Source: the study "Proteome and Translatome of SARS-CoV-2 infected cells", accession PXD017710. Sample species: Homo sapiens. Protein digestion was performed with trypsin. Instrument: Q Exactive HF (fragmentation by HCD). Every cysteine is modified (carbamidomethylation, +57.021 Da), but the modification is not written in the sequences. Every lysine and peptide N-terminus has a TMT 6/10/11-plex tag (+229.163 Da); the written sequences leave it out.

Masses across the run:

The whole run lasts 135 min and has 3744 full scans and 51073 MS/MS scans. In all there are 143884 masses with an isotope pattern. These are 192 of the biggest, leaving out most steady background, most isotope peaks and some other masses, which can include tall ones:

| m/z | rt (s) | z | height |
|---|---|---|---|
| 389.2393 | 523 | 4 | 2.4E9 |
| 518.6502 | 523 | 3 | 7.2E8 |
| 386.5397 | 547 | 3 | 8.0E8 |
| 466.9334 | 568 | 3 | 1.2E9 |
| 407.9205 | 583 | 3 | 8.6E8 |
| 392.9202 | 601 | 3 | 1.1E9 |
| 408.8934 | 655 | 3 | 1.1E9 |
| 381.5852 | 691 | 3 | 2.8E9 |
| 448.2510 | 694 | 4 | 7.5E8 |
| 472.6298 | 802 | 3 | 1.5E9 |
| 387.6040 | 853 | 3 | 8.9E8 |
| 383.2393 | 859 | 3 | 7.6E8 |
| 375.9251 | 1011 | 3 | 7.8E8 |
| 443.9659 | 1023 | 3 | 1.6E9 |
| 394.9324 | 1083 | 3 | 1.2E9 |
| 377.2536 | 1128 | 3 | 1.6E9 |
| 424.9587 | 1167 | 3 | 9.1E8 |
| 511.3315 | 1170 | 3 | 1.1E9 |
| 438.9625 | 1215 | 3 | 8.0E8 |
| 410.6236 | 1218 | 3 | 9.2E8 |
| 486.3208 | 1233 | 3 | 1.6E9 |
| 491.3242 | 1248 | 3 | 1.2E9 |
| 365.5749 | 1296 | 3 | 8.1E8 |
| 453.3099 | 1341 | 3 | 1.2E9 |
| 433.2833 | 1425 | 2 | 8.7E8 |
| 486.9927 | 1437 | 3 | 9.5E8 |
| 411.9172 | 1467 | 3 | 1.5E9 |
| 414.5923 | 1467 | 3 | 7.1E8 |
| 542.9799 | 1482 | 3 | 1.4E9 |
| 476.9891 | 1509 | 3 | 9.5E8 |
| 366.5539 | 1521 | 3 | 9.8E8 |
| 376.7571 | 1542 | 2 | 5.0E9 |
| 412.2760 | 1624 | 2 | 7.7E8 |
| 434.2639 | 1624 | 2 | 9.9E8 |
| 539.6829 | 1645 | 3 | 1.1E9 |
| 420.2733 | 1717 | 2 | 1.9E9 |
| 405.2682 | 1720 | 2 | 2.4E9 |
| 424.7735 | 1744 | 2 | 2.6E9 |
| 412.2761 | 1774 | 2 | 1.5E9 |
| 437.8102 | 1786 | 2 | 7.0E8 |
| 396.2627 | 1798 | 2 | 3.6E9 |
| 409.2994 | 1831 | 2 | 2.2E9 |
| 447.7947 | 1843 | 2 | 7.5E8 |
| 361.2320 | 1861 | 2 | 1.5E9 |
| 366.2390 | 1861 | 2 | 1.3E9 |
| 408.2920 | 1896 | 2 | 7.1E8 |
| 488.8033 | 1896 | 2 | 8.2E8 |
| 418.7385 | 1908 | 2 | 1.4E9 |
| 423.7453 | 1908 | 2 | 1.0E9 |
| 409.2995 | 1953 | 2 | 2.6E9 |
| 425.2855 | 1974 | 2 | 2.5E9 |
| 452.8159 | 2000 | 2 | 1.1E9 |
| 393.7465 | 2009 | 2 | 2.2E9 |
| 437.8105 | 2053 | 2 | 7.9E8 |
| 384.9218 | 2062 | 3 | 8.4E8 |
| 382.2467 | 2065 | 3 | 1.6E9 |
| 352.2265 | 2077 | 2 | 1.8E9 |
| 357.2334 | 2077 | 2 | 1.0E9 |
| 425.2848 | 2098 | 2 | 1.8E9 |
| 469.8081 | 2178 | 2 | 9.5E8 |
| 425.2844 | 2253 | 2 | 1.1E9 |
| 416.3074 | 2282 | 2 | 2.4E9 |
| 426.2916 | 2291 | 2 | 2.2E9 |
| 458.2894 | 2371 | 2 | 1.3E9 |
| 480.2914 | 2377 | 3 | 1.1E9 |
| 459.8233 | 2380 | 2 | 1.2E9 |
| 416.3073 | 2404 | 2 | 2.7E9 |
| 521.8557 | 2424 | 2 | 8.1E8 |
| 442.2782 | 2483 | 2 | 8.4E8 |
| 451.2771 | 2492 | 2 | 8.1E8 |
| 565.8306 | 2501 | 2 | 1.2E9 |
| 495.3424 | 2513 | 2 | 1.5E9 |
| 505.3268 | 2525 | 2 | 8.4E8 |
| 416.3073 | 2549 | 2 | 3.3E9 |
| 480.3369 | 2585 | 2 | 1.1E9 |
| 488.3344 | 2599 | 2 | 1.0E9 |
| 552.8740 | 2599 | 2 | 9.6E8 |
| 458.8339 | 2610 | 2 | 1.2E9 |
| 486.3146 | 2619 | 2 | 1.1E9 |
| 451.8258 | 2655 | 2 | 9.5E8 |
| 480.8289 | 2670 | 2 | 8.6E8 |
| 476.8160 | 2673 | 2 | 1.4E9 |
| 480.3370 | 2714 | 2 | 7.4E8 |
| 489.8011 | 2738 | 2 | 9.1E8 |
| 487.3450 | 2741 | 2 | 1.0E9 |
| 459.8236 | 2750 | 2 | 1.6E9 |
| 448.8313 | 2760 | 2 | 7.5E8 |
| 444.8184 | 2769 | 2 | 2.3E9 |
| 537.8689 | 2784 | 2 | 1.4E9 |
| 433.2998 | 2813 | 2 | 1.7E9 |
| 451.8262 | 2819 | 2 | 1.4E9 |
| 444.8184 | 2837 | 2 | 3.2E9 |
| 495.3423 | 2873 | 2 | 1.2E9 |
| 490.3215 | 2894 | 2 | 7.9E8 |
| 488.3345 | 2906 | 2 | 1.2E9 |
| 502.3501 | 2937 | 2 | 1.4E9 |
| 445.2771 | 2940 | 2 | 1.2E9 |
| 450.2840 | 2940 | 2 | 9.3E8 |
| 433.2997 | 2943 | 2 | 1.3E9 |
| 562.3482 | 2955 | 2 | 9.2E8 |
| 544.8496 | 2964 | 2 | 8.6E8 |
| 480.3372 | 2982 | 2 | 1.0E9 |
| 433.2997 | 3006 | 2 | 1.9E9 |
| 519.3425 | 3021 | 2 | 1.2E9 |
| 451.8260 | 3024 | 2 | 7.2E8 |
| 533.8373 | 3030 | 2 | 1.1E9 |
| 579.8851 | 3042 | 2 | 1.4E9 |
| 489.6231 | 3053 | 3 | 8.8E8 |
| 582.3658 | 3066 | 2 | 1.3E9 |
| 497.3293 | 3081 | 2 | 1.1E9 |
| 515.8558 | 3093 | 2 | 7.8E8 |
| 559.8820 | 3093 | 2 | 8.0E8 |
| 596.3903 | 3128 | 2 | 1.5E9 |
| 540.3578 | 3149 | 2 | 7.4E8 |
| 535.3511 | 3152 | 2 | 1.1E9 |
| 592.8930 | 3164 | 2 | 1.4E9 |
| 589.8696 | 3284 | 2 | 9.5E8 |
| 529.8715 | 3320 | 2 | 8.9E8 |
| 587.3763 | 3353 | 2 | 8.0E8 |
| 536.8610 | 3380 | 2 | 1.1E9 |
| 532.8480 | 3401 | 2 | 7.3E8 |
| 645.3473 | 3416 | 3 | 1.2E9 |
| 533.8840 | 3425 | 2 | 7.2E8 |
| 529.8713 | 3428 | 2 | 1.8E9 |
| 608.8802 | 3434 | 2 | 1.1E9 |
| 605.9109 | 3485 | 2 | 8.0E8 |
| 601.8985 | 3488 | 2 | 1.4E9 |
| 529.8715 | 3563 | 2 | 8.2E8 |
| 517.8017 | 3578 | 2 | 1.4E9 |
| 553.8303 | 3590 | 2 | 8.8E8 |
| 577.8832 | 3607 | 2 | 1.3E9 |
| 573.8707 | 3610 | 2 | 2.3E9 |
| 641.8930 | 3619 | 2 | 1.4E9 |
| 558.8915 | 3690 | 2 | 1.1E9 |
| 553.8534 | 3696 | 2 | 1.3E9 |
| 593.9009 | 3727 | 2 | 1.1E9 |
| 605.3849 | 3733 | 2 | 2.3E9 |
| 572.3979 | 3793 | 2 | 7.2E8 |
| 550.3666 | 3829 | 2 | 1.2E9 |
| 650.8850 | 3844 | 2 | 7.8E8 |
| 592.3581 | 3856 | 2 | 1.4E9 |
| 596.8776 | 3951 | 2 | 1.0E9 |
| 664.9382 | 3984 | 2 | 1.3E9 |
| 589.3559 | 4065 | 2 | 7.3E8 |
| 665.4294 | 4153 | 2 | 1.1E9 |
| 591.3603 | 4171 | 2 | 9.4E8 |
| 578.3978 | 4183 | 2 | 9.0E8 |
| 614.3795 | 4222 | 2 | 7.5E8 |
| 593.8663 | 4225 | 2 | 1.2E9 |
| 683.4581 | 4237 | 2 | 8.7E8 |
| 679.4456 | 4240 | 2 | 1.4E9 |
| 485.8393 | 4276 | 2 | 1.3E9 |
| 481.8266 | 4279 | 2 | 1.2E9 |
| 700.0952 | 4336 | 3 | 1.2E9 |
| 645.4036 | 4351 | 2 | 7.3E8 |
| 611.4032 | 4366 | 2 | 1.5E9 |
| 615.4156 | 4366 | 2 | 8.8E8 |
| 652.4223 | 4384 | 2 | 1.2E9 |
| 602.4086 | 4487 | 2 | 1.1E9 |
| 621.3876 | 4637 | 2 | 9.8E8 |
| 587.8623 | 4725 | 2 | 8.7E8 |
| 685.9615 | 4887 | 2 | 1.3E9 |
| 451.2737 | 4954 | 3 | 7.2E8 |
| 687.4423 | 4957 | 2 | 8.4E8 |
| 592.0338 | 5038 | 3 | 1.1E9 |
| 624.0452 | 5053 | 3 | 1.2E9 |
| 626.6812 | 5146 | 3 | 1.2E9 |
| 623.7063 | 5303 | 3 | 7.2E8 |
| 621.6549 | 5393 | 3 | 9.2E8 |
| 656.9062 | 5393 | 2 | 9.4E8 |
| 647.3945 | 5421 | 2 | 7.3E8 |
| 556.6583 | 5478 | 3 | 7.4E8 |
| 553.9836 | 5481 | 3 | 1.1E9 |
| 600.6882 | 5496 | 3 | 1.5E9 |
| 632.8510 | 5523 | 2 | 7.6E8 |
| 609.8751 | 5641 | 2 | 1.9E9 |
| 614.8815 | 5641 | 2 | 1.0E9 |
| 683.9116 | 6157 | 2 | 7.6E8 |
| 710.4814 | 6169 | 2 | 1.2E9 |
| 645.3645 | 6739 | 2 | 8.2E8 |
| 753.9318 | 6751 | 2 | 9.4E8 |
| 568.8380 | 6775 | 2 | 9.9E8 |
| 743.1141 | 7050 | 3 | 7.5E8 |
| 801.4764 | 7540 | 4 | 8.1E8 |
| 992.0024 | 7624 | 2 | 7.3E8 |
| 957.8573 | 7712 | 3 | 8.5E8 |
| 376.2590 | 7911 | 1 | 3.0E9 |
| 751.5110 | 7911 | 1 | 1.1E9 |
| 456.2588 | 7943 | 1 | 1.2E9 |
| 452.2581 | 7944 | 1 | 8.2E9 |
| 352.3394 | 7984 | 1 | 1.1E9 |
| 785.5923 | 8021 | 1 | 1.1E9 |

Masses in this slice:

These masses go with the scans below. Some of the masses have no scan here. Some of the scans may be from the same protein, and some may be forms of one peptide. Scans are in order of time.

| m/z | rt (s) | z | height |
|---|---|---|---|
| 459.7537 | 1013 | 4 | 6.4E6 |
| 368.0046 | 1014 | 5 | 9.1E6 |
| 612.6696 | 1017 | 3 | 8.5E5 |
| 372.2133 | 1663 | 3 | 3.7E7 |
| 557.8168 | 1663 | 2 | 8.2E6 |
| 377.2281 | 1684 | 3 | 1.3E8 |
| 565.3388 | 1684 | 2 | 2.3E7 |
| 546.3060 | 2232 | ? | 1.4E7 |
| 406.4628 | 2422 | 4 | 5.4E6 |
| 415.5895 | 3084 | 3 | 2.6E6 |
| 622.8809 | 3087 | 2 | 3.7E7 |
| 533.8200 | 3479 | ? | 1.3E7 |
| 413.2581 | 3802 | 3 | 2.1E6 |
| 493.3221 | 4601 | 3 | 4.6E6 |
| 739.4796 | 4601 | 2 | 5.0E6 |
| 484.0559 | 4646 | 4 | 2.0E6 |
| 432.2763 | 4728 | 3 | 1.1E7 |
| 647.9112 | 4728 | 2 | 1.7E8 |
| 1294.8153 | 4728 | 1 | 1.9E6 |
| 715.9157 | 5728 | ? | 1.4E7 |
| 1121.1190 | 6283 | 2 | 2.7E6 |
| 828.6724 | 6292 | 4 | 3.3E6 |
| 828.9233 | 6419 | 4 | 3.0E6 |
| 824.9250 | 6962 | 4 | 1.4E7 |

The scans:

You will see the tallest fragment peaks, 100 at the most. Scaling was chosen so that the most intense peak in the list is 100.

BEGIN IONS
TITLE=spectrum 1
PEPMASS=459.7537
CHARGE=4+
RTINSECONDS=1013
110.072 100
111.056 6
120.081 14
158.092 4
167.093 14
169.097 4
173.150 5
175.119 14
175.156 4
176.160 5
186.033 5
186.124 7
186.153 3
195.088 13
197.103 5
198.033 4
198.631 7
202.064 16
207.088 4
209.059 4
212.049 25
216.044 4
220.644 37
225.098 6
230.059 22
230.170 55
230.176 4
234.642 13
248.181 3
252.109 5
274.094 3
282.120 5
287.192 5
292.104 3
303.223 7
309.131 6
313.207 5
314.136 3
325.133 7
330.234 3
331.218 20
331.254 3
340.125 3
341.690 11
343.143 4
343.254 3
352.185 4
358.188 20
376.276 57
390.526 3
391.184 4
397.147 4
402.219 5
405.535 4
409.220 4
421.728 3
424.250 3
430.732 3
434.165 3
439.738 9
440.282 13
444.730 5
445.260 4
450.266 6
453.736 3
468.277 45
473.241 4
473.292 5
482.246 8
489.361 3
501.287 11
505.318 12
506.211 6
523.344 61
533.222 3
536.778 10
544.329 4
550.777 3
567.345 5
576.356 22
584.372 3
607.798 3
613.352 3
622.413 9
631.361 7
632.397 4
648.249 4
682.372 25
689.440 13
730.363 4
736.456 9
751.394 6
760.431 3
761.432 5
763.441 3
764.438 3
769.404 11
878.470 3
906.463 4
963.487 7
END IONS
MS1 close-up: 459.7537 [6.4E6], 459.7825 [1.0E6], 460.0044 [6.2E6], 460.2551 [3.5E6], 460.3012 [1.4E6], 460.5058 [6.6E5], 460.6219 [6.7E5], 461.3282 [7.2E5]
Peptide: THVDSHGHNVFK
Match confidence: 99%
Source protein: DNA replication licensing factor MCM2 (MCM2, P49736)
Fragment annotation: 376.276 y1, 523.344 y2, 622.413 y3, 736.456 y4, 331.218 b1, 468.277 b2, 234.642 b2^2+, 567.345 b3, 682.372 b4, 341.690 b4^2+, 769.404 b5, 906.463 b6, 453.736 b6^2+, 963.487 b7, 482.246 b7^2+, 550.777 b8^2+, 607.798 b9^2+, 405.535 b9^3+, 450.266 b2-H2O, 751.394 b5-H2O, 444.730 b6-H2O^2+, 473.241 b7-H2O^2+, 303.223 a1, 440.282 a2, 878.470 a6, 167.093 internal HG-CO, 195.088 internal HG, 197.103 internal SH-CO, 207.088 internal SH-H2O, 225.098 internal SH, 252.109 internal HN, 282.120 internal SHG, 309.131 internal GHN, 340.125 internal DSH, 397.147 internal DSHG, 110.072 immonium H, 120.081 immonium F, 230.170 cleaved tag

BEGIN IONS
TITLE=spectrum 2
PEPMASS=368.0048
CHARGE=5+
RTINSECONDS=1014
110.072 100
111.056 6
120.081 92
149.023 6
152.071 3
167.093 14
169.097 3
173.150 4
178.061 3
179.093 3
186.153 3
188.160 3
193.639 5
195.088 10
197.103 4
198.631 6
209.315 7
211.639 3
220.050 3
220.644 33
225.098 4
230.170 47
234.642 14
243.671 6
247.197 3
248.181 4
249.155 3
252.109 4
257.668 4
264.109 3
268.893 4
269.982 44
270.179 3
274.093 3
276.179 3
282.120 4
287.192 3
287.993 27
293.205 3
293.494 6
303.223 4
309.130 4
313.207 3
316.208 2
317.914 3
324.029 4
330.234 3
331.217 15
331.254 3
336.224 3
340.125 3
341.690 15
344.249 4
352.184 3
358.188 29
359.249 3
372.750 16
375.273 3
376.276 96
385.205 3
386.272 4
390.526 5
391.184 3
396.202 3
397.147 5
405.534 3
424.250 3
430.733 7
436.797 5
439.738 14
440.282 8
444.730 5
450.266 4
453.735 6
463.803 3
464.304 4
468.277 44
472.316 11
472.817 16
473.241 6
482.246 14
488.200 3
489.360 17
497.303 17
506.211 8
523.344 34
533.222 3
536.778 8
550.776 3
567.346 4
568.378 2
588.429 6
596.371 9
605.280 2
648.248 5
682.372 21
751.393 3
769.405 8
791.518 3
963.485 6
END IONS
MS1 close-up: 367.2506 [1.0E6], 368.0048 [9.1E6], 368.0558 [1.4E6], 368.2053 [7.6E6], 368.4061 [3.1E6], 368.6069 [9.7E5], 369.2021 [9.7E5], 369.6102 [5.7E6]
The same neutral mass as scan 1, at another charge and at about the same time. Shared peaks include scan 1's b5, b6^2+, b7, b7^2+, b8^2+, b9^3+, y1 and y2.
Peptide: THVDSHGHNVFK
Match confidence: 99%
Source protein: DNA replication licensing factor MCM2 (MCM2, P49736)
Fragment annotation: 376.276 y1, 523.344 y2, 331.217 b1, 468.277 b2, 234.642 b2^2+, 567.346 b3, 682.372 b4, 341.690 b4^2+, 769.405 b5, 385.205 b5^2+, 453.735 b6^2+, 963.485 b7, 482.246 b7^2+, 550.776 b8^2+, 405.534 b9^3+, 359.249 y1-NH3, 450.266 b2-H2O, 751.393 b5-H2O, 444.730 b6-H2O^2+, 473.241 b7-H2O^2+, 303.223 a1, 440.282 a2, 167.093 internal HG-CO, 195.088 internal HG, 197.103 internal SH-CO, 225.098 internal SH, 252.109 internal HN, 264.109 internal SHG-H2O, 282.120 internal SHG, 309.130 internal GHN, 340.125 internal DSH, 397.147 internal DSHG, 110.072 immonium H, 120.081 immonium F, 230.170 cleaved tag

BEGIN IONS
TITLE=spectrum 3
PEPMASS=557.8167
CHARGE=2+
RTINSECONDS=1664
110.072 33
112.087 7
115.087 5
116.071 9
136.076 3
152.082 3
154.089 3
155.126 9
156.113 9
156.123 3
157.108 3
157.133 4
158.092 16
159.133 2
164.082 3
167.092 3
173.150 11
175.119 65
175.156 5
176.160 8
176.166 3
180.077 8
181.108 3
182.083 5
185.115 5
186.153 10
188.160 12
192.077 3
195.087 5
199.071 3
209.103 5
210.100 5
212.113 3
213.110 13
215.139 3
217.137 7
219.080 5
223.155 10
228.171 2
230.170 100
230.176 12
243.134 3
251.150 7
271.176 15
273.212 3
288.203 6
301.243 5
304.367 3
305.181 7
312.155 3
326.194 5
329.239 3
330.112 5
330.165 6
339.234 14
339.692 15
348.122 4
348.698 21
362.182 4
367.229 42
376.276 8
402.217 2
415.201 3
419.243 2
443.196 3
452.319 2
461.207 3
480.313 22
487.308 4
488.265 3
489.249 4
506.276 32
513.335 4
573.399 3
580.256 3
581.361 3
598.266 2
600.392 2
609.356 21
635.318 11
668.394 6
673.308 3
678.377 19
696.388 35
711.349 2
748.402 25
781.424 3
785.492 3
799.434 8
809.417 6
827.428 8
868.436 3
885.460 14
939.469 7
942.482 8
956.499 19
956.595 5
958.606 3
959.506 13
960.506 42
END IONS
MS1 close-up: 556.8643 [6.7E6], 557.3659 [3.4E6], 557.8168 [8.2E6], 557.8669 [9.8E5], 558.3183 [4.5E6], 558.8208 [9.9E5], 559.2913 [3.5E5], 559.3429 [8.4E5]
Peptide: HIESMIR
Match confidence: 95%
Source protein: DNA replication licensing factor MCM2 (MCM2, P49736) (or a close relative)
Fragment annotation: 175.119 y1, 288.203 y2, 419.243 y3, 506.276 y4, 635.318 y5, 748.402 y6, 367.229 b1, 480.313 b2, 609.356 b3, 696.388 b4, 348.698 b4^2+, 827.428 b5, 157.108 y1-H2O, 158.092 y1-NH3, 271.176 y2-NH3, 402.217 y3-NH3, 488.265 y4-H2O, 489.249 y4-NH3, 678.377 b4-H2O, 339.692 b4-H2O^2+, 809.417 b5-H2O, 339.234 a1, 452.319 a2, 581.361 a3, 668.394 a4, 799.434 a5, 215.139 internal IE-CO, 219.080 internal SM, 243.134 internal IE, 312.155 internal IES-H2O, 330.112 internal ESM-H2O, 330.165 internal IES, 348.122 internal ESM, 461.207 internal IESM, 110.072 immonium H, 112.087 immonium R-NH3, 230.170 cleaved tag

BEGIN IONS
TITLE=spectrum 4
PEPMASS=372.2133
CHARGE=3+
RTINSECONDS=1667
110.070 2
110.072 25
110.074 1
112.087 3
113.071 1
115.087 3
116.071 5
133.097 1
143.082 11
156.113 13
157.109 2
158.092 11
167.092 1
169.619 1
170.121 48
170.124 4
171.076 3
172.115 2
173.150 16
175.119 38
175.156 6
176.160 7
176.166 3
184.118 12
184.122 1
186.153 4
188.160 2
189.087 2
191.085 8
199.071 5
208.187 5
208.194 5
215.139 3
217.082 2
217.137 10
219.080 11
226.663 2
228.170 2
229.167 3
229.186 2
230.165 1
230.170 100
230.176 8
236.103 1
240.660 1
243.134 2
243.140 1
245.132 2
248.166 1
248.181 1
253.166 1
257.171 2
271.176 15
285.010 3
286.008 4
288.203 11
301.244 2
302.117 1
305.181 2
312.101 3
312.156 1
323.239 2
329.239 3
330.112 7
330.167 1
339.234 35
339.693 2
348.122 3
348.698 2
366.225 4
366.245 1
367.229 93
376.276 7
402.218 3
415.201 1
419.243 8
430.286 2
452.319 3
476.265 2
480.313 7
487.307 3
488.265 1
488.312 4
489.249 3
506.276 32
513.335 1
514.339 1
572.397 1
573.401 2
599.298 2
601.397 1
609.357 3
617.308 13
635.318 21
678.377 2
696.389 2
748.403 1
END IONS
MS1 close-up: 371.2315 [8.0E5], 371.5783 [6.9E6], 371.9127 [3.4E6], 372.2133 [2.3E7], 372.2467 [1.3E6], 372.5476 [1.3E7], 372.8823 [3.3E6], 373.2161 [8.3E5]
The same neutral mass as scan 3, at another charge and at about the same time. Shared peaks include that scan's b4, b4^2+, y1, y2, y3, y4, y5 and y6.
Peptide: HIESMIR
Match confidence: 95%
Source protein: DNA replication licensing factor MCM2 (MCM2, P49736) (or a close relative)
Fragment annotation: 175.119 y1, 288.203 y2, 419.243 y3, 506.276 y4, 635.318 y5, 748.403 y6, 367.229 b1, 184.118 b1^2+, 480.313 b2, 240.660 b2^2+, 609.357 b3, 305.181 b3^2+, 696.389 b4, 348.698 b4^2+, 157.109 y1-H2O, 158.092 y1-NH3, 271.176 y2-NH3, 402.218 y3-NH3, 488.265 y4-H2O, 489.249 y4-NH3, 617.308 y5-H2O, 678.377 b4-H2O, 339.693 b4-H2O^2+, 339.234 a1, 452.319 a2, 189.087 internal ES-CO, 191.085 internal SM-CO, 199.071 internal ES-H2O, 215.139 internal IE-CO, 217.082 internal ES, 217.137 internal MI-CO, 219.080 internal SM, 243.134 internal IE, 245.132 internal MI, 312.156 internal IES-H2O, 330.112 internal ESM-H2O, 330.167 internal IES, 348.122 internal ESM, 110.072 immonium H, 112.087 immonium R-NH3, 230.170 cleaved tag

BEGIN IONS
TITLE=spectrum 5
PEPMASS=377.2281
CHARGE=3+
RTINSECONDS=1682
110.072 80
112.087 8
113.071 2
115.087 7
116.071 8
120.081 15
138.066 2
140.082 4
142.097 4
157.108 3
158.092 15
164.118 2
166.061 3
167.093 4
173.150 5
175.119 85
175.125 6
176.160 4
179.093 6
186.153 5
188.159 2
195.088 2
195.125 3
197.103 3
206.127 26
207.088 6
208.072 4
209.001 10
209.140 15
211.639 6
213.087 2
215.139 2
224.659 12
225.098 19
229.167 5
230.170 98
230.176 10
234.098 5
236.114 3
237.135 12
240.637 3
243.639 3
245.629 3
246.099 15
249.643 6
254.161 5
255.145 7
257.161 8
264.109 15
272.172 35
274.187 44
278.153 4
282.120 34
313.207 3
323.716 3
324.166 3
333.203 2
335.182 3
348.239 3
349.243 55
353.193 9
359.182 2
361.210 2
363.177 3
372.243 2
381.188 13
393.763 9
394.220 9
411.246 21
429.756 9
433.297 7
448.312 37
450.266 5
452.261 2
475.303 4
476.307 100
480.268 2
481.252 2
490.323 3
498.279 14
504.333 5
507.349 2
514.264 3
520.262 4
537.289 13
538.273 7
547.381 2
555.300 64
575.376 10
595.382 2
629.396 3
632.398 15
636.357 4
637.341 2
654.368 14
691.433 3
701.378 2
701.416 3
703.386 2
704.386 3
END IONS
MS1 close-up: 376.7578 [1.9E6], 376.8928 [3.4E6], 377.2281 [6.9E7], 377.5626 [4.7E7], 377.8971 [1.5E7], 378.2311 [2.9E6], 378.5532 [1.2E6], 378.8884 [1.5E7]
Peptide: FVVGSHVR
Match confidence: 99%
Source protein: DNA replication licensing factor MCM2 (MCM2, P49736)
Fragment annotation: 175.119 y1, 274.187 y2, 411.246 y3, 206.127 y3^2+, 498.279 y4, 249.643 y4^2+, 555.300 y5, 278.153 y5^2+, 654.368 y6, 476.307 b2, 575.376 b3, 632.398 b4, 157.108 y1-H2O, 158.092 y1-NH3, 257.161 y2-NH3, 394.220 y3-NH3, 480.268 y4-H2O, 481.252 y4-NH3, 240.637 y4-H2O^2+, 537.289 y5-H2O, 538.273 y5-NH3, 636.357 y6-H2O, 637.341 y6-NH3, 701.416 b5-H2O, 349.243 a1, 448.312 a2, 547.381 a3, 197.103 internal SH-CO, 207.088 internal SH-H2O, 209.140 internal HV-CO, 225.098 internal SH, 237.135 internal HV, 264.109 internal GSH-H2O, 282.120 internal GSH, 324.166 internal SHV, 381.188 internal VGSH, 110.072 immonium H, 112.087 immonium R-NH3, 120.081 immonium F, 230.170 cleaved tag

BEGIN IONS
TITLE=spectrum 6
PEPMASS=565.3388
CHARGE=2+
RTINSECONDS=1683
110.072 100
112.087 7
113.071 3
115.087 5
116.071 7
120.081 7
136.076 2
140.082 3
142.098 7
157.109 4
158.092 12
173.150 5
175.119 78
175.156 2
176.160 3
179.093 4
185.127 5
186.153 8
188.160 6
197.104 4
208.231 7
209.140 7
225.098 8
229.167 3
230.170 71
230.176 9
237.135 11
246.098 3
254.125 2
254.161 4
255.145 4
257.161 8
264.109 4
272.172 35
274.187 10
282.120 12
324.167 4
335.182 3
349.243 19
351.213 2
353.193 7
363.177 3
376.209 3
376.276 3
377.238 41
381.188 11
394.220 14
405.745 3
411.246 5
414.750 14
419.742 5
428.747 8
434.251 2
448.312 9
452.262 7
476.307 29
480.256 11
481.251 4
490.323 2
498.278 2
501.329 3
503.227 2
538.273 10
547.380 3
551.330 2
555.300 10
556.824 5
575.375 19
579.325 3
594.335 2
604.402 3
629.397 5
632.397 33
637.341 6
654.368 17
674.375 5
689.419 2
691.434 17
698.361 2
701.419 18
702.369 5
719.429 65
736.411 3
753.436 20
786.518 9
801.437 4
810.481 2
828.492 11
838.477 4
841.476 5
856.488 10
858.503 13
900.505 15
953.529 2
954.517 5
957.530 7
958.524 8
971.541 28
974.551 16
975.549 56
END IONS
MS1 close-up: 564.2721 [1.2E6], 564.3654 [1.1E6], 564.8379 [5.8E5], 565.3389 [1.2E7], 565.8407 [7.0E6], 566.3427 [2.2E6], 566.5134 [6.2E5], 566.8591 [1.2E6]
The same neutral mass as scan 5, at another charge and at about the same time. Recurring here: that scan's b3, b4, y1, y2, y3, y4, y5 and y6.
Peptide: FVVGSHVR
Match confidence: 99%
Source protein: DNA replication licensing factor MCM2 (MCM2, P49736)
Fragment annotation: 175.119 y1, 274.187 y2, 411.246 y3, 498.278 y4, 555.300 y5, 654.368 y6, 753.436 y7, 377.238 b1, 476.307 b2, 575.375 b3, 632.397 b4, 719.429 b5, 856.488 b6, 428.747 b6^2+, 157.109 y1-H2O, 158.092 y1-NH3, 257.161 y2-NH3, 394.220 y3-NH3, 481.251 y4-NH3, 538.273 y5-NH3, 637.341 y6-NH3, 736.411 y7-NH3, 701.419 b5-H2O, 838.477 b6-H2O, 419.742 b6-H2O^2+, 349.243 a1, 448.312 a2, 547.380 a3, 604.402 a4, 691.434 a5, 828.492 a6, 556.824 precursor-NH3^2+, 197.104 internal SH-CO, 209.140 internal HV-CO, 225.098 internal SH, 237.135 internal HV, 264.109 internal GSH-H2O, 282.120 internal GSH, 324.167 internal SHV, 381.188 internal VGSH, 110.072 immonium H, 112.087 immonium R-NH3, 120.081 immonium F, 230.170 cleaved tag

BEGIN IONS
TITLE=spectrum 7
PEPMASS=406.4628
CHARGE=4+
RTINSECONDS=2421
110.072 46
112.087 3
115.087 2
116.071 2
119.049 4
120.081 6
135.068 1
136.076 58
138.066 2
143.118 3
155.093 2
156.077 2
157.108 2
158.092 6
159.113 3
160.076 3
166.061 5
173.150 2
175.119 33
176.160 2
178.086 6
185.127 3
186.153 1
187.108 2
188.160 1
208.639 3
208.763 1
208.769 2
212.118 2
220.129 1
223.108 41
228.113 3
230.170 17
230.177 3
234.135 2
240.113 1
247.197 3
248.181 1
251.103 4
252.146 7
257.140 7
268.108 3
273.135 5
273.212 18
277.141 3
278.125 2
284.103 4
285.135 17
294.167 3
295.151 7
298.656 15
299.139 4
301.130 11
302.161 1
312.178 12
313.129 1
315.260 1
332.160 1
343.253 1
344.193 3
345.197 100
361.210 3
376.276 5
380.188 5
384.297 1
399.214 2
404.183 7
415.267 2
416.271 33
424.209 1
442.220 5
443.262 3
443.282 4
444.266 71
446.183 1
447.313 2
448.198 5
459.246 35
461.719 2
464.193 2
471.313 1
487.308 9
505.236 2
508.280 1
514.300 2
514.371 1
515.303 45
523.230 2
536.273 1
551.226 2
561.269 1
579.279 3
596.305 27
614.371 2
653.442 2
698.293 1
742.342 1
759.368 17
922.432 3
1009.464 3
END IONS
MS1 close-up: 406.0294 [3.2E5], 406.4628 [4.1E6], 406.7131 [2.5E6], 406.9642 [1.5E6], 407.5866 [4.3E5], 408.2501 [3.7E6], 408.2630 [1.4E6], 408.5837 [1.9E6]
Peptide: DVAVSYYHFHR
Match confidence: 99%
Source protein: Sulfotransferase 1A3 (SULT1A3, P0DMM9)
Fragment annotation: 175.119 y1, 312.178 y2, 459.246 y3, 596.305 y4, 298.656 y4^2+, 759.368 y5, 380.188 y5^2+, 922.432 y6, 461.719 y6^2+, 1009.464 y7, 505.236 y7^2+, 345.197 b1, 444.266 b2, 515.303 b3, 614.371 b4, 157.108 y1-H2O, 158.092 y1-NH3, 294.167 y2-H2O, 295.151 y2-NH3, 442.220 y3-NH3, 579.279 y4-NH3, 742.342 y5-NH3, 416.271 a2, 487.308 a3, 159.113 internal VS-CO, 187.108 internal VS, 223.108 internal SY-CO, 251.103 internal SY, 257.140 internal HF-CO, 273.135 internal YH-CO, 285.135 internal HF, 301.130 internal YH, 448.198 internal YHF, 464.193 internal YYH, 551.226 internal SYYH, 110.072 immonium H, 112.087 immonium R-NH3, 120.081 immonium F, 136.076 immonium Y, 230.170 cleaved tag

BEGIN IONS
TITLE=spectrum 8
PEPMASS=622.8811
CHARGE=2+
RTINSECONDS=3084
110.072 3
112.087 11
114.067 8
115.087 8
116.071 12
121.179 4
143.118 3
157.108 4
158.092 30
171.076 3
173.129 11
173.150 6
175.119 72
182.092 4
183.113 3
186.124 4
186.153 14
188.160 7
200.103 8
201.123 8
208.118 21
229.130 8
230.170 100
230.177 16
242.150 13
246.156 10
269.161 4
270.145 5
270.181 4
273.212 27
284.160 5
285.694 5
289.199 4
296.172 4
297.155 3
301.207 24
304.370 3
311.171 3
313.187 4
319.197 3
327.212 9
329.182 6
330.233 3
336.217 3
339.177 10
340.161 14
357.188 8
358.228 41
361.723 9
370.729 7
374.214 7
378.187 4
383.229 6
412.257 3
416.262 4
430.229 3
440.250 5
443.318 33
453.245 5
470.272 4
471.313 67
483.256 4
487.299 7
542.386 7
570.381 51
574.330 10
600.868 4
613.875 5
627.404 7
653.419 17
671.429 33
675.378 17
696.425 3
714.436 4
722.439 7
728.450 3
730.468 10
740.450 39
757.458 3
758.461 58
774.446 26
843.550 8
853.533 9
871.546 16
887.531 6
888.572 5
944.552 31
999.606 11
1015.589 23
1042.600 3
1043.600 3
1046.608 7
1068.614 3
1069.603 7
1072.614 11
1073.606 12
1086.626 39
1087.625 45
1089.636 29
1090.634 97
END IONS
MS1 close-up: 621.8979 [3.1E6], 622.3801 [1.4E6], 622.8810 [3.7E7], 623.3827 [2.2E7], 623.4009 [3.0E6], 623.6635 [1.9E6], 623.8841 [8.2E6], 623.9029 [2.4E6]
Peptide: AGIVTSLQAR
Match confidence: 99%
Source protein: DNA replication licensing factor MCM2 (MCM2, P49736)
Fragment annotation: 175.119 y1, 246.156 y2, 374.214 y3, 487.299 y4, 574.330 y5, 675.378 y6, 774.446 y7, 887.531 y8, 944.552 y9, 301.207 b1, 358.228 b2, 471.313 b3, 570.381 b4, 671.429 b5, 758.461 b6, 871.546 b7, 999.606 b8, 157.108 y1-H2O, 158.092 y1-NH3, 229.130 y2-NH3, 357.188 y3-NH3, 470.272 y4-NH3, 653.419 b5-H2O, 740.450 b6-H2O, 853.533 b7-H2O, 273.212 a1, 330.233 a2, 443.318 a3, 542.386 a4, 730.468 a6, 843.550 a7, 613.875 precursor-H2O^2+, 173.129 internal VT-CO, 183.113 internal VT-H2O, 200.103 internal QA, 201.123 internal VT, 242.150 internal LQ, 270.181 internal GIV, 311.171 internal SLQ-H2O, 313.187 internal LQA, 329.182 internal SLQ, 430.229 internal TSLQ, 112.087 immonium R-NH3, 230.170 cleaved tag

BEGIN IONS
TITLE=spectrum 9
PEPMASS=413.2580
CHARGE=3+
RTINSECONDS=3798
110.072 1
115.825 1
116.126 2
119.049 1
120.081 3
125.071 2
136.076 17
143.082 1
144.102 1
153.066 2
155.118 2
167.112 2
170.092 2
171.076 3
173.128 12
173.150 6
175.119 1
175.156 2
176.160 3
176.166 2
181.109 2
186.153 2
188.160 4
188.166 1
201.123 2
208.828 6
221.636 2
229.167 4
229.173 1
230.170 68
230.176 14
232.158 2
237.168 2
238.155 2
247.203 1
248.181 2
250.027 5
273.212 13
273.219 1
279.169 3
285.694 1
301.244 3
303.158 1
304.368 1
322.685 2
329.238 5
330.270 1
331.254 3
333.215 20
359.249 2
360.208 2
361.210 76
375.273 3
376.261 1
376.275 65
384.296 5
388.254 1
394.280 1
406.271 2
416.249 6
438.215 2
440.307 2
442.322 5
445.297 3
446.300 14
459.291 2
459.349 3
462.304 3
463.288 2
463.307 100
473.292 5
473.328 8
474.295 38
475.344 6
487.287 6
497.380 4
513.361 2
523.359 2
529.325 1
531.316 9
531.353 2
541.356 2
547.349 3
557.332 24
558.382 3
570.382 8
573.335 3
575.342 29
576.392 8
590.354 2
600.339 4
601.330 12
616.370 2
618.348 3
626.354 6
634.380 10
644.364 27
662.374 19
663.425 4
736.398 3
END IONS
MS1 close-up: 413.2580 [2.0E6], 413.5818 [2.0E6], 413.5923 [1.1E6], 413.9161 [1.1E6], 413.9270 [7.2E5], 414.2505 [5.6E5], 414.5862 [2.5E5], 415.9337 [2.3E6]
Peptide: MITSLSK
Match confidence: 99%
Source protein: DNA replication licensing factor MCM2 (MCM2, P49736)
Fragment annotation: 376.275 y1, 463.307 y2, 232.158 y2^2+, 576.392 y3, 663.425 y4, 361.210 b1, 474.295 b2, 575.342 b3, 662.374 b4, 359.249 y1-NH3, 445.297 y2-H2O, 558.382 y3-H2O, 557.332 b3-H2O, 644.364 b4-H2O, 333.215 a1, 446.300 a2, 547.349 a3, 634.380 a4, 173.128 internal SL-CO, 201.123 internal SL, 230.170 cleaved tag

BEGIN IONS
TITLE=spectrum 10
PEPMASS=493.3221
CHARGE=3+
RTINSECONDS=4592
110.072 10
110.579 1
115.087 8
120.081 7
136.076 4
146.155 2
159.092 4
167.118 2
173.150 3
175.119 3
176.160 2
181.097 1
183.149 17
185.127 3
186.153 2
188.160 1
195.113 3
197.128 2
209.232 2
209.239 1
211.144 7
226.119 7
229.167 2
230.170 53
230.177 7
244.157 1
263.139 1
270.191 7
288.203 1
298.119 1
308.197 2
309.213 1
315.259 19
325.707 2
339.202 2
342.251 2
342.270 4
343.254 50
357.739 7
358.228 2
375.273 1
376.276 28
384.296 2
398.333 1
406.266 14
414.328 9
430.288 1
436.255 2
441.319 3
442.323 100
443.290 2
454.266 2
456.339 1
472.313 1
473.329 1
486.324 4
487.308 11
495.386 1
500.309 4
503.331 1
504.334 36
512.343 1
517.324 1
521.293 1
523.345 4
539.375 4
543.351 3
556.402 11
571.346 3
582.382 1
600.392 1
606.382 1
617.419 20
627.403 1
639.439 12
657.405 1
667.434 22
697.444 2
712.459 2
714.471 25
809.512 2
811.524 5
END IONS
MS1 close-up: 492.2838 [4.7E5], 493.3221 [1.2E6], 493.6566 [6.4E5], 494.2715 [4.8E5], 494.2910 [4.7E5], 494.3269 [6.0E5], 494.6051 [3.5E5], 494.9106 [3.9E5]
Peptide: IVPQPPLQK
Match confidence: 99%
Source protein: Protein transport protein Sec24B (SEC24B, O95487)
Fragment annotation: 376.276 y1, 504.334 y2, 617.419 y3, 309.213 y3^2+, 714.471 y4, 357.739 y4^2+, 811.524 y5, 406.266 y5^2+, 343.254 b1, 442.323 b2, 539.375 b3, 667.434 b4, 486.324 y2-H2O, 487.308 y2-NH3, 244.157 y2-NH3^2+, 600.392 y3-NH3, 697.444 y4-NH3, 315.259 a1, 414.328 a2, 639.439 a4, 167.118 internal PP-CO, 183.149 internal PL-CO, 195.113 internal PP, 197.128 internal VP, 211.144 internal PL, 226.119 internal PQ, 308.197 internal PPL, 339.202 internal PLQ, 436.255 internal QPPL, 230.170 cleaved tag

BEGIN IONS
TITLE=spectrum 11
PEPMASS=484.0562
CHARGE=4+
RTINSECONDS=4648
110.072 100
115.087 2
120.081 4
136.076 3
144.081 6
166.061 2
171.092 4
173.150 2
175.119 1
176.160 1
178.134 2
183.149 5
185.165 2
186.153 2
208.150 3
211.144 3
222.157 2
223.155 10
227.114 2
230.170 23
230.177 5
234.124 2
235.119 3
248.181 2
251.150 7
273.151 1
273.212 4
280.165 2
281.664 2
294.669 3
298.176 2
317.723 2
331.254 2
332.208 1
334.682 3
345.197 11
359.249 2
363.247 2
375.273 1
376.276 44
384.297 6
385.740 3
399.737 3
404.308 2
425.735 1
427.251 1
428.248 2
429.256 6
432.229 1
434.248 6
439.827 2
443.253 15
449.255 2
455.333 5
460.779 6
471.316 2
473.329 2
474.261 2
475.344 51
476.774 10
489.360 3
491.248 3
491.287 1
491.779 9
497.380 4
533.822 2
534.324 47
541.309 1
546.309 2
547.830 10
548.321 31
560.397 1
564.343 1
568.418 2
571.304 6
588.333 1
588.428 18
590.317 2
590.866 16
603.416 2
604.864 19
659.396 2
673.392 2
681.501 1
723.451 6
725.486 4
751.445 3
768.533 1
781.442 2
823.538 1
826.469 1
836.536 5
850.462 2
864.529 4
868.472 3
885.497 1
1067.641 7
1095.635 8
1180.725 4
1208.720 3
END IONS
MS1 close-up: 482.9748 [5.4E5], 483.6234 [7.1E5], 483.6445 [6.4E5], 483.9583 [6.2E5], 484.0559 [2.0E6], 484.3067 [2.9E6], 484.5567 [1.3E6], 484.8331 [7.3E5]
Peptide: DSRPLSPILHIVK
Match confidence: 99%
Source protein: Protein transport protein Sec24B (SEC24B, O95487)
Fragment annotation: 376.276 y1, 475.344 y2, 588.428 y3, 725.486 y4, 363.247 y4^2+, 345.197 b1, 432.229 b2, 588.333 b3, 294.669 b3^2+, 399.737 b5^2+, 885.497 b6, 443.253 b6^2+, 491.779 b7^2+, 1095.635 b8, 548.321 b8^2+, 1208.720 b9, 604.864 b9^2+, 673.392 b10^2+, 359.249 y1-NH3, 571.304 b3-NH3, 334.682 b4-NH3^2+, 781.442 b5-NH3, 868.472 b6-NH3, 434.248 b6-H2O^2+, 1067.641 a8, 1180.725 a9, 183.149 internal PL-CO, 211.144 internal PL, 223.155 internal LH-CO, 251.150 internal LH, 280.165 internal PLS-H2O, 298.176 internal PLS, 110.072 immonium H, 230.170 cleaved tag

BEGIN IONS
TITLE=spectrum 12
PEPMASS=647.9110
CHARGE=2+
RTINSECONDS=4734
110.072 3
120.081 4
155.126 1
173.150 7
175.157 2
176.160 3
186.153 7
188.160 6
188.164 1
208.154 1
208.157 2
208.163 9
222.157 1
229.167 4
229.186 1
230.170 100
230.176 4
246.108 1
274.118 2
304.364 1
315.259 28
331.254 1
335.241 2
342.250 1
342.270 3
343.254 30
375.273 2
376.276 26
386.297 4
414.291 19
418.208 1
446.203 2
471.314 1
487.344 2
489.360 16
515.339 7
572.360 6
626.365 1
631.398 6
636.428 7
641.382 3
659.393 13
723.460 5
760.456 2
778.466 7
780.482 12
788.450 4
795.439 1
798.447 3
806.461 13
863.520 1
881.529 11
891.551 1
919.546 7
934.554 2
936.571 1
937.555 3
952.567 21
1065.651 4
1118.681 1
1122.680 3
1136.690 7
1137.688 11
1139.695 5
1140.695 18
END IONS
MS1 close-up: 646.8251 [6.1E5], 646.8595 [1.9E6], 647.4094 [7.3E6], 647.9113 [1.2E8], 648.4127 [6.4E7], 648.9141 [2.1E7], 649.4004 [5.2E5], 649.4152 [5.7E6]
Peptide: IATGSFLK
Match confidence: 99%
Source protein: Bifunctional phosphoribosylaminoimidazole carboxylase/phosphoribosylaminoimidazole succinocarboxamide synthetase (PAICS, P22234)
Fragment annotation: 376.276 y1, 489.360 y2, 636.428 y3, 723.460 y4, 780.482 y5, 881.529 y6, 952.567 y7, 343.254 b1, 414.291 b2, 515.339 b3, 572.360 b4, 659.393 b5, 806.461 b6, 919.546 b7, 863.520 y6-H2O, 934.554 y7-H2O, 641.382 b5-H2O, 788.450 b6-H2O, 315.259 a1, 386.297 a2, 487.344 a3, 631.398 a5, 778.466 a6, 891.551 a7, 246.108 internal TGS, 120.081 immonium F, 230.170 cleaved tag

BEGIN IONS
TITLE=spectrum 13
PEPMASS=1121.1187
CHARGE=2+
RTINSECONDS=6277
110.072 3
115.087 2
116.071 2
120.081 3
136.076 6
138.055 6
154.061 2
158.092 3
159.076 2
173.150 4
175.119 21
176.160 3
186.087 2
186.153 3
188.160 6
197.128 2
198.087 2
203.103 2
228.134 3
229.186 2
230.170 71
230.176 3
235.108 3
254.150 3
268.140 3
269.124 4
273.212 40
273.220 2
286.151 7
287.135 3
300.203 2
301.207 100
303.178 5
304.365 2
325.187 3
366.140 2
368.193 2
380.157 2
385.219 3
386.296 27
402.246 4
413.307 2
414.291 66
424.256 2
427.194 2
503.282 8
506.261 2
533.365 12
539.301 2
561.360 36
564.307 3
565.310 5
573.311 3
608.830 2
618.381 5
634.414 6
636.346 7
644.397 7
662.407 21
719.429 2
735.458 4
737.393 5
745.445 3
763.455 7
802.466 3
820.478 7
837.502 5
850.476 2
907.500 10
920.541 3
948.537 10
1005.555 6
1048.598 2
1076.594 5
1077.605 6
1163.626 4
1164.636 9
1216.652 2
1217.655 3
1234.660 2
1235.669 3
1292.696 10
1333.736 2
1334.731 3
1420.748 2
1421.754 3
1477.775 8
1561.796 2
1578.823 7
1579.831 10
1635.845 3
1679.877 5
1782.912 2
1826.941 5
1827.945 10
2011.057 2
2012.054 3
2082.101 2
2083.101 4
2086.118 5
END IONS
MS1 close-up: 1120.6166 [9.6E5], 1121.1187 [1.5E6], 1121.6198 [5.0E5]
Peptide: AIFTTGQGASAVGLTAYVQR picked at isotope +1
Match confidence: 99%
Source protein: DNA replication licensing factor MCM2 (MCM2, P49736)
Fragment annotation: 175.119 y1, 303.178 y2, 402.246 y3, 565.310 y4, 636.346 y5, 737.393 y6, 850.476 y7, 907.500 y8, 1077.605 y10, 539.301 y10^2+, 1164.636 y11, 1235.669 y12, 1292.696 y13, 1420.748 y14, 1477.775 y15, 1578.823 y16, 1679.877 y17, 1826.941 y18, 301.207 b1, 414.291 b2, 561.360 b3, 662.407 b4, 763.455 b5, 820.478 b6, 948.537 b7, 1005.555 b8, 1076.594 b9, 1163.626 b10, 1234.660 b11, 1333.736 b12, 158.092 y1-NH3, 286.151 y2-NH3, 385.219 y3-NH3, 1561.796 y16-NH3, 644.397 b4-H2O, 745.445 b5-H2O, 802.466 b6-H2O, 1216.652 b11-H2O, 273.212 a1, 386.296 a2, 533.365 a3, 634.414 a4, 735.458 a5, 920.541 a7, 1048.598 a9, 159.076 internal TG, 186.087 internal GQ, 203.103 internal TT, 228.134 internal VQ, 235.108 internal AY, 269.124 internal TGQ-H2O, 287.135 internal TGQ, 120.081 immonium F, 136.076 immonium Y, 230.170 cleaved tag, 1217.655 b11-H2O iso1, 1334.731 b12 iso1, 1421.754 y14 iso1, 1579.831 y16 iso1, 1827.945 y18 iso1

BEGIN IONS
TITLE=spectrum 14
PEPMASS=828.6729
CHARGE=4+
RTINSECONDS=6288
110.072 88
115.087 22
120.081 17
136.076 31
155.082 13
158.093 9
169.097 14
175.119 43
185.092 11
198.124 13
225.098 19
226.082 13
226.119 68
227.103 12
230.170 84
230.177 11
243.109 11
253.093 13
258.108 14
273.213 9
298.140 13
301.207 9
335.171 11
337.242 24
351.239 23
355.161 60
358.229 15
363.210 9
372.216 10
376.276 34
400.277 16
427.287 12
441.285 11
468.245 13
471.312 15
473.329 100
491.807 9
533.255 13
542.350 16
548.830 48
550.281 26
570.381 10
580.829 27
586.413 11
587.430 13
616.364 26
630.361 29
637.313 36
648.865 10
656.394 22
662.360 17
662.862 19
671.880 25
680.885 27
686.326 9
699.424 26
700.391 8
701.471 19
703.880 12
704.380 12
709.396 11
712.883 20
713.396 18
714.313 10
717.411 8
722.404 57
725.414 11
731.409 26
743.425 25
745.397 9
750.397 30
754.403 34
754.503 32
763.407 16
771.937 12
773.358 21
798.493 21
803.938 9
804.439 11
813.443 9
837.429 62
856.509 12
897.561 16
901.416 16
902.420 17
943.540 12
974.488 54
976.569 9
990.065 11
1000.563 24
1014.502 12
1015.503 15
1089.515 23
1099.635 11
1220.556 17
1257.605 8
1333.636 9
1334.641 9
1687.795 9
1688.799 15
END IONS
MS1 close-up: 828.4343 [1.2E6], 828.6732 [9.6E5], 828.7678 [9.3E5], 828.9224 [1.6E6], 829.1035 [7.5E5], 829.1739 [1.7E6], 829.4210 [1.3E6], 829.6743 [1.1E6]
Peptide: KNPM[Oxidation]TNYTTVPQELMDHSISPFMR
Match confidence: 99%
Source protein: Sulfotransferase 1A3 (SULT1A3, P0DMM9)
Fragment annotation: 175.119 y1, 550.281 y4, 637.313 y5, 750.397 y6, 837.429 y7, 974.488 y8, 1089.515 y9, 1220.556 y10, 1333.636 y11, 1687.795 y14, 587.430 b1, 701.471 b2, 351.239 b2^2+, 580.829 b6^2+, 662.360 b7^2+, 712.883 b8^2+, 763.407 b9^2+, 158.093 y1-NH3, 533.255 y4-NH3, 703.880 b8-H2O^2+, 754.403 b9-H2O^2+, 803.938 b10-H2O^2+, 355.161 internal PQE, 468.245 internal PQEL, 714.313 internal PQELMD, 110.072 immonium H, 120.081 immonium F, 136.076 immonium Y, 230.170 cleaved tag, 662.862 b7^2+ iso1, 704.380 b8-H2O^2+ iso1, 804.439 b10-H2O^2+ iso1, 1334.641 y11 iso1, 1688.799 y14 iso1

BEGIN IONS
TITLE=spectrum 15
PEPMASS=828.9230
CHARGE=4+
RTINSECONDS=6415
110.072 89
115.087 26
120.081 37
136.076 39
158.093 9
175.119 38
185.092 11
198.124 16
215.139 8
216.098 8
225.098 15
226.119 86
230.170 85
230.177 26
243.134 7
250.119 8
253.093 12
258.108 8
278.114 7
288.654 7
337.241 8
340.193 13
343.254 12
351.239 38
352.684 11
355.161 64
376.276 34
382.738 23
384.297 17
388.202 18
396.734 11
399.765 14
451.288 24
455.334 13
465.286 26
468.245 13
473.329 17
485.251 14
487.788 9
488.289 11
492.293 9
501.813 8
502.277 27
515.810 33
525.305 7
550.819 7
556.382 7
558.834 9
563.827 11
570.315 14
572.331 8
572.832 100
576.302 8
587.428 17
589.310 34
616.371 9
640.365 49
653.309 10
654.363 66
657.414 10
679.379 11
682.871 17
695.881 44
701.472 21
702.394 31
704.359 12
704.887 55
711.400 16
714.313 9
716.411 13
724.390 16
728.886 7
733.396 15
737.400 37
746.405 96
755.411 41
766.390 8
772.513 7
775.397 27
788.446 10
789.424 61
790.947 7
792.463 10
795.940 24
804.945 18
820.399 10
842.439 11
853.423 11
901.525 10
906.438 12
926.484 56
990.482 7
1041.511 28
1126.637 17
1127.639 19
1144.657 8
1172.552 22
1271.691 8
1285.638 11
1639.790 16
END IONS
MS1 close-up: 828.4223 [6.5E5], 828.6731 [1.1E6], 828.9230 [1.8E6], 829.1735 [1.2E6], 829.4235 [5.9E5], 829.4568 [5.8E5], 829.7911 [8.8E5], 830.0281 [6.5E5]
Peptide: KNPMTNYTTVPQELMDHSISPFM[Oxidation]R picked at isotope +1
Match confidence: 95%
Source protein: Sulfotransferase 1A3 (SULT1A3, P0DMM9)
Fragment annotation: 175.119 y1, 653.309 y5, 766.390 y6, 853.423 y7, 990.482 y8, 587.428 b1, 701.472 b2, 351.239 b2^2+, 399.765 b3^2+, 465.286 b4^2+, 515.810 b5^2+, 1144.657 b6, 572.832 b6^2+, 654.363 b7^2+, 704.887 b8^2+, 755.411 b9^2+, 804.945 b10^2+, 158.093 y1-NH3, 502.277 y4-CH4SO, 589.310 y5-CH4SO, 702.394 y6-CH4SO, 789.424 y7-CH4SO, 926.484 y8-CH4SO, 1041.511 y9-CH4SO, 1172.552 y10-CH4SO, 1285.638 y11-CH4SO, 1639.790 y14-CH4SO, 1126.637 b6-H2O, 1127.639 b6-NH3, 563.827 b6-H2O^2+, 695.881 b8-H2O^2+, 746.405 b9-H2O^2+, 795.940 b10-H2O^2+, 185.092 internal SP, 198.124 internal PQ-CO, 215.139 internal EL-CO, 216.098 internal TN, 225.098 internal HS, 226.119 internal PQ, 243.134 internal EL, 250.119 internal NY-CO, 253.093 internal DH, 258.108 internal QE, 278.114 internal NY, 355.161 internal PQE, 468.245 internal PQEL, 714.313 internal PQELMD, 110.072 immonium H, 120.081 immonium F, 136.076 immonium Y, 230.170 cleaved tag

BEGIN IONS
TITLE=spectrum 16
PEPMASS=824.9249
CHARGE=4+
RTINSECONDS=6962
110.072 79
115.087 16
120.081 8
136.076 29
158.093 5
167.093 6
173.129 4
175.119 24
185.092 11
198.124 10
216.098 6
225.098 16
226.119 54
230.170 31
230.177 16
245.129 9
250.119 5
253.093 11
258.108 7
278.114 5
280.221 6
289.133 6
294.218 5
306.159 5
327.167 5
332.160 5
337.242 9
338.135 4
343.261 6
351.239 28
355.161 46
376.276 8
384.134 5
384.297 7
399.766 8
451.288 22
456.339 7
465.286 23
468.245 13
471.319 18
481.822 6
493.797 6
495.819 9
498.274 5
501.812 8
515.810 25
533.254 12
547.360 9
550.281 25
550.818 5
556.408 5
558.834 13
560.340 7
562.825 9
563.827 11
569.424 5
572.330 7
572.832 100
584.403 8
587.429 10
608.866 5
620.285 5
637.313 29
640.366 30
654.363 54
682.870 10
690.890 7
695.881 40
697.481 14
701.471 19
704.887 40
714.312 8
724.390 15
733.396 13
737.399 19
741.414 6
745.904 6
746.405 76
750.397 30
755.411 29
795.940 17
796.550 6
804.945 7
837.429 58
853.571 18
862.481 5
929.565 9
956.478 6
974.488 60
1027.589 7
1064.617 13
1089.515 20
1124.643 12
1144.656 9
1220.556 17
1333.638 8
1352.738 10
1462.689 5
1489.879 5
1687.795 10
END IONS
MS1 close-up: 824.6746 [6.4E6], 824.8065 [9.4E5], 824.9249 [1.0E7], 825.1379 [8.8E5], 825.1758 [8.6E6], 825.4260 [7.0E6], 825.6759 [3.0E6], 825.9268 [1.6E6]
Peptide: KNPMTNYTTVPQELMDHSISPFMR picked at isotope +1
Match confidence: 99%
Source protein: Sulfotransferase 1A3 (SULT1A3, P0DMM9)
Fragment annotation: 175.119 y1, 306.159 y2, 550.281 y4, 637.313 y5, 750.397 y6, 837.429 y7, 974.488 y8, 1089.515 y9, 1220.556 y10, 1333.638 y11, 1462.689 y12, 1687.795 y14, 587.429 b1, 294.218 b1^2+, 701.471 b2, 351.239 b2^2+, 399.766 b3^2+, 929.565 b4, 465.286 b4^2+, 515.810 b5^2+, 1144.656 b6, 572.832 b6^2+, 654.363 b7^2+, 704.887 b8^2+, 755.411 b9^2+, 804.945 b10^2+, 158.093 y1-NH3, 289.133 y2-NH3, 533.254 y4-NH3, 620.285 y5-NH3, 956.478 y8-H2O, 563.827 b6-H2O^2+, 695.881 b8-H2O^2+, 746.405 b9-H2O^2+, 795.940 b10-H2O^2+, 185.092 internal SP, 198.124 internal PQ-CO, 216.098 internal TN, 225.098 internal HS, 226.119 internal PQ, 245.129 internal PF, 250.119 internal NY-CO, 253.093 internal DH, 258.108 internal QE, 278.114 internal NY, 332.160 internal SPF, 355.161 internal PQE, 384.134 internal MDH, 468.245 internal PQEL, 714.312 internal PQELMD, 110.072 immonium H, 120.081 immonium F, 136.076 immonium Y, 230.170 cleaved tag

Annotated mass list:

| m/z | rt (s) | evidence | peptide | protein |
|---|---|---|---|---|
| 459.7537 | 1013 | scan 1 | THVDSHGHNVFK | MCM2 |
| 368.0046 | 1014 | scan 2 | THVDSHGHNVFK | MCM2 |
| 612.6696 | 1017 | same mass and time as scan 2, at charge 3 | THVDSHGHNVFK | MCM2 |
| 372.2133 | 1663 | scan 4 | HIESMIR | MCM2 (or a close relative) |
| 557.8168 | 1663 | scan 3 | HIESMIR | MCM2 (or a close relative) |
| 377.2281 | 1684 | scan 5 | FVVGSHVR | MCM2 |
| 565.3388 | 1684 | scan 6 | FVVGSHVR | MCM2 |
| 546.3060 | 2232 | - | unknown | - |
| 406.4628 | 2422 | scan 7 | DVAVSYYHFHR | SULT1A3 |
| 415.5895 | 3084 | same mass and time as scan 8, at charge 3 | AGIVTSLQAR | MCM2 |
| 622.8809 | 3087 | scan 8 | AGIVTSLQAR | MCM2 |
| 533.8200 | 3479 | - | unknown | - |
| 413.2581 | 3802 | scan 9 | MITSLSK | MCM2 |
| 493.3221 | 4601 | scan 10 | IVPQPPLQK | SEC24B |
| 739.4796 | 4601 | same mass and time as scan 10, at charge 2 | IVPQPPLQK | SEC24B |
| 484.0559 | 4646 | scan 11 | DSRPLSPILHIVK | SEC24B |
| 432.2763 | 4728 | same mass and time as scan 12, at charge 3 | IATGSFLK | PAICS |
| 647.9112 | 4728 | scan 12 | IATGSFLK | PAICS |
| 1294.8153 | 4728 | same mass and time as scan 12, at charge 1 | IATGSFLK | PAICS |
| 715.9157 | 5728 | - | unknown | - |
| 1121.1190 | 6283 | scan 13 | AIFTTGQGASAVGLTAYVQR picked at isotope +1 | MCM2 |
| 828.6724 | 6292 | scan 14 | KNPM[Oxidation]TNYTTVPQELMDHSISPFMR | SULT1A3 |
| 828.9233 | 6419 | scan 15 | KNPMTNYTTVPQELMDHSISPFM[Oxidation]R picked at isotope +1 | SULT1A3 |
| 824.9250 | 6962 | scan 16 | KNPMTNYTTVPQELMDHSISPFMR picked at isotope +1 | SULT1A3 |

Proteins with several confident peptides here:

- Scans 1, 2, 3, 4, 5, 6, 8, 9 and 13: 6 peptides of DNA replication licensing factor MCM2 (MCM2, P49736). These scans cover residues 205-216, 463-469, 543-562, 614-623, 678-685 and 766-772 of its 904 residues. 1 of the peptides could also come from a close relative.
- Scans 7, 14, 15 and 16: 2 peptides of Sulfotransferase 1A3 (SULT1A3, P0DMM9). These scans cover residues 134-144 and 234-257 of its 295 residues.
- Scans 10 and 11: 2 peptides of Protein transport protein Sec24B (SEC24B, O95487). These scans cover residues 1139-1147 and 1219-1231 of its 1268 residues.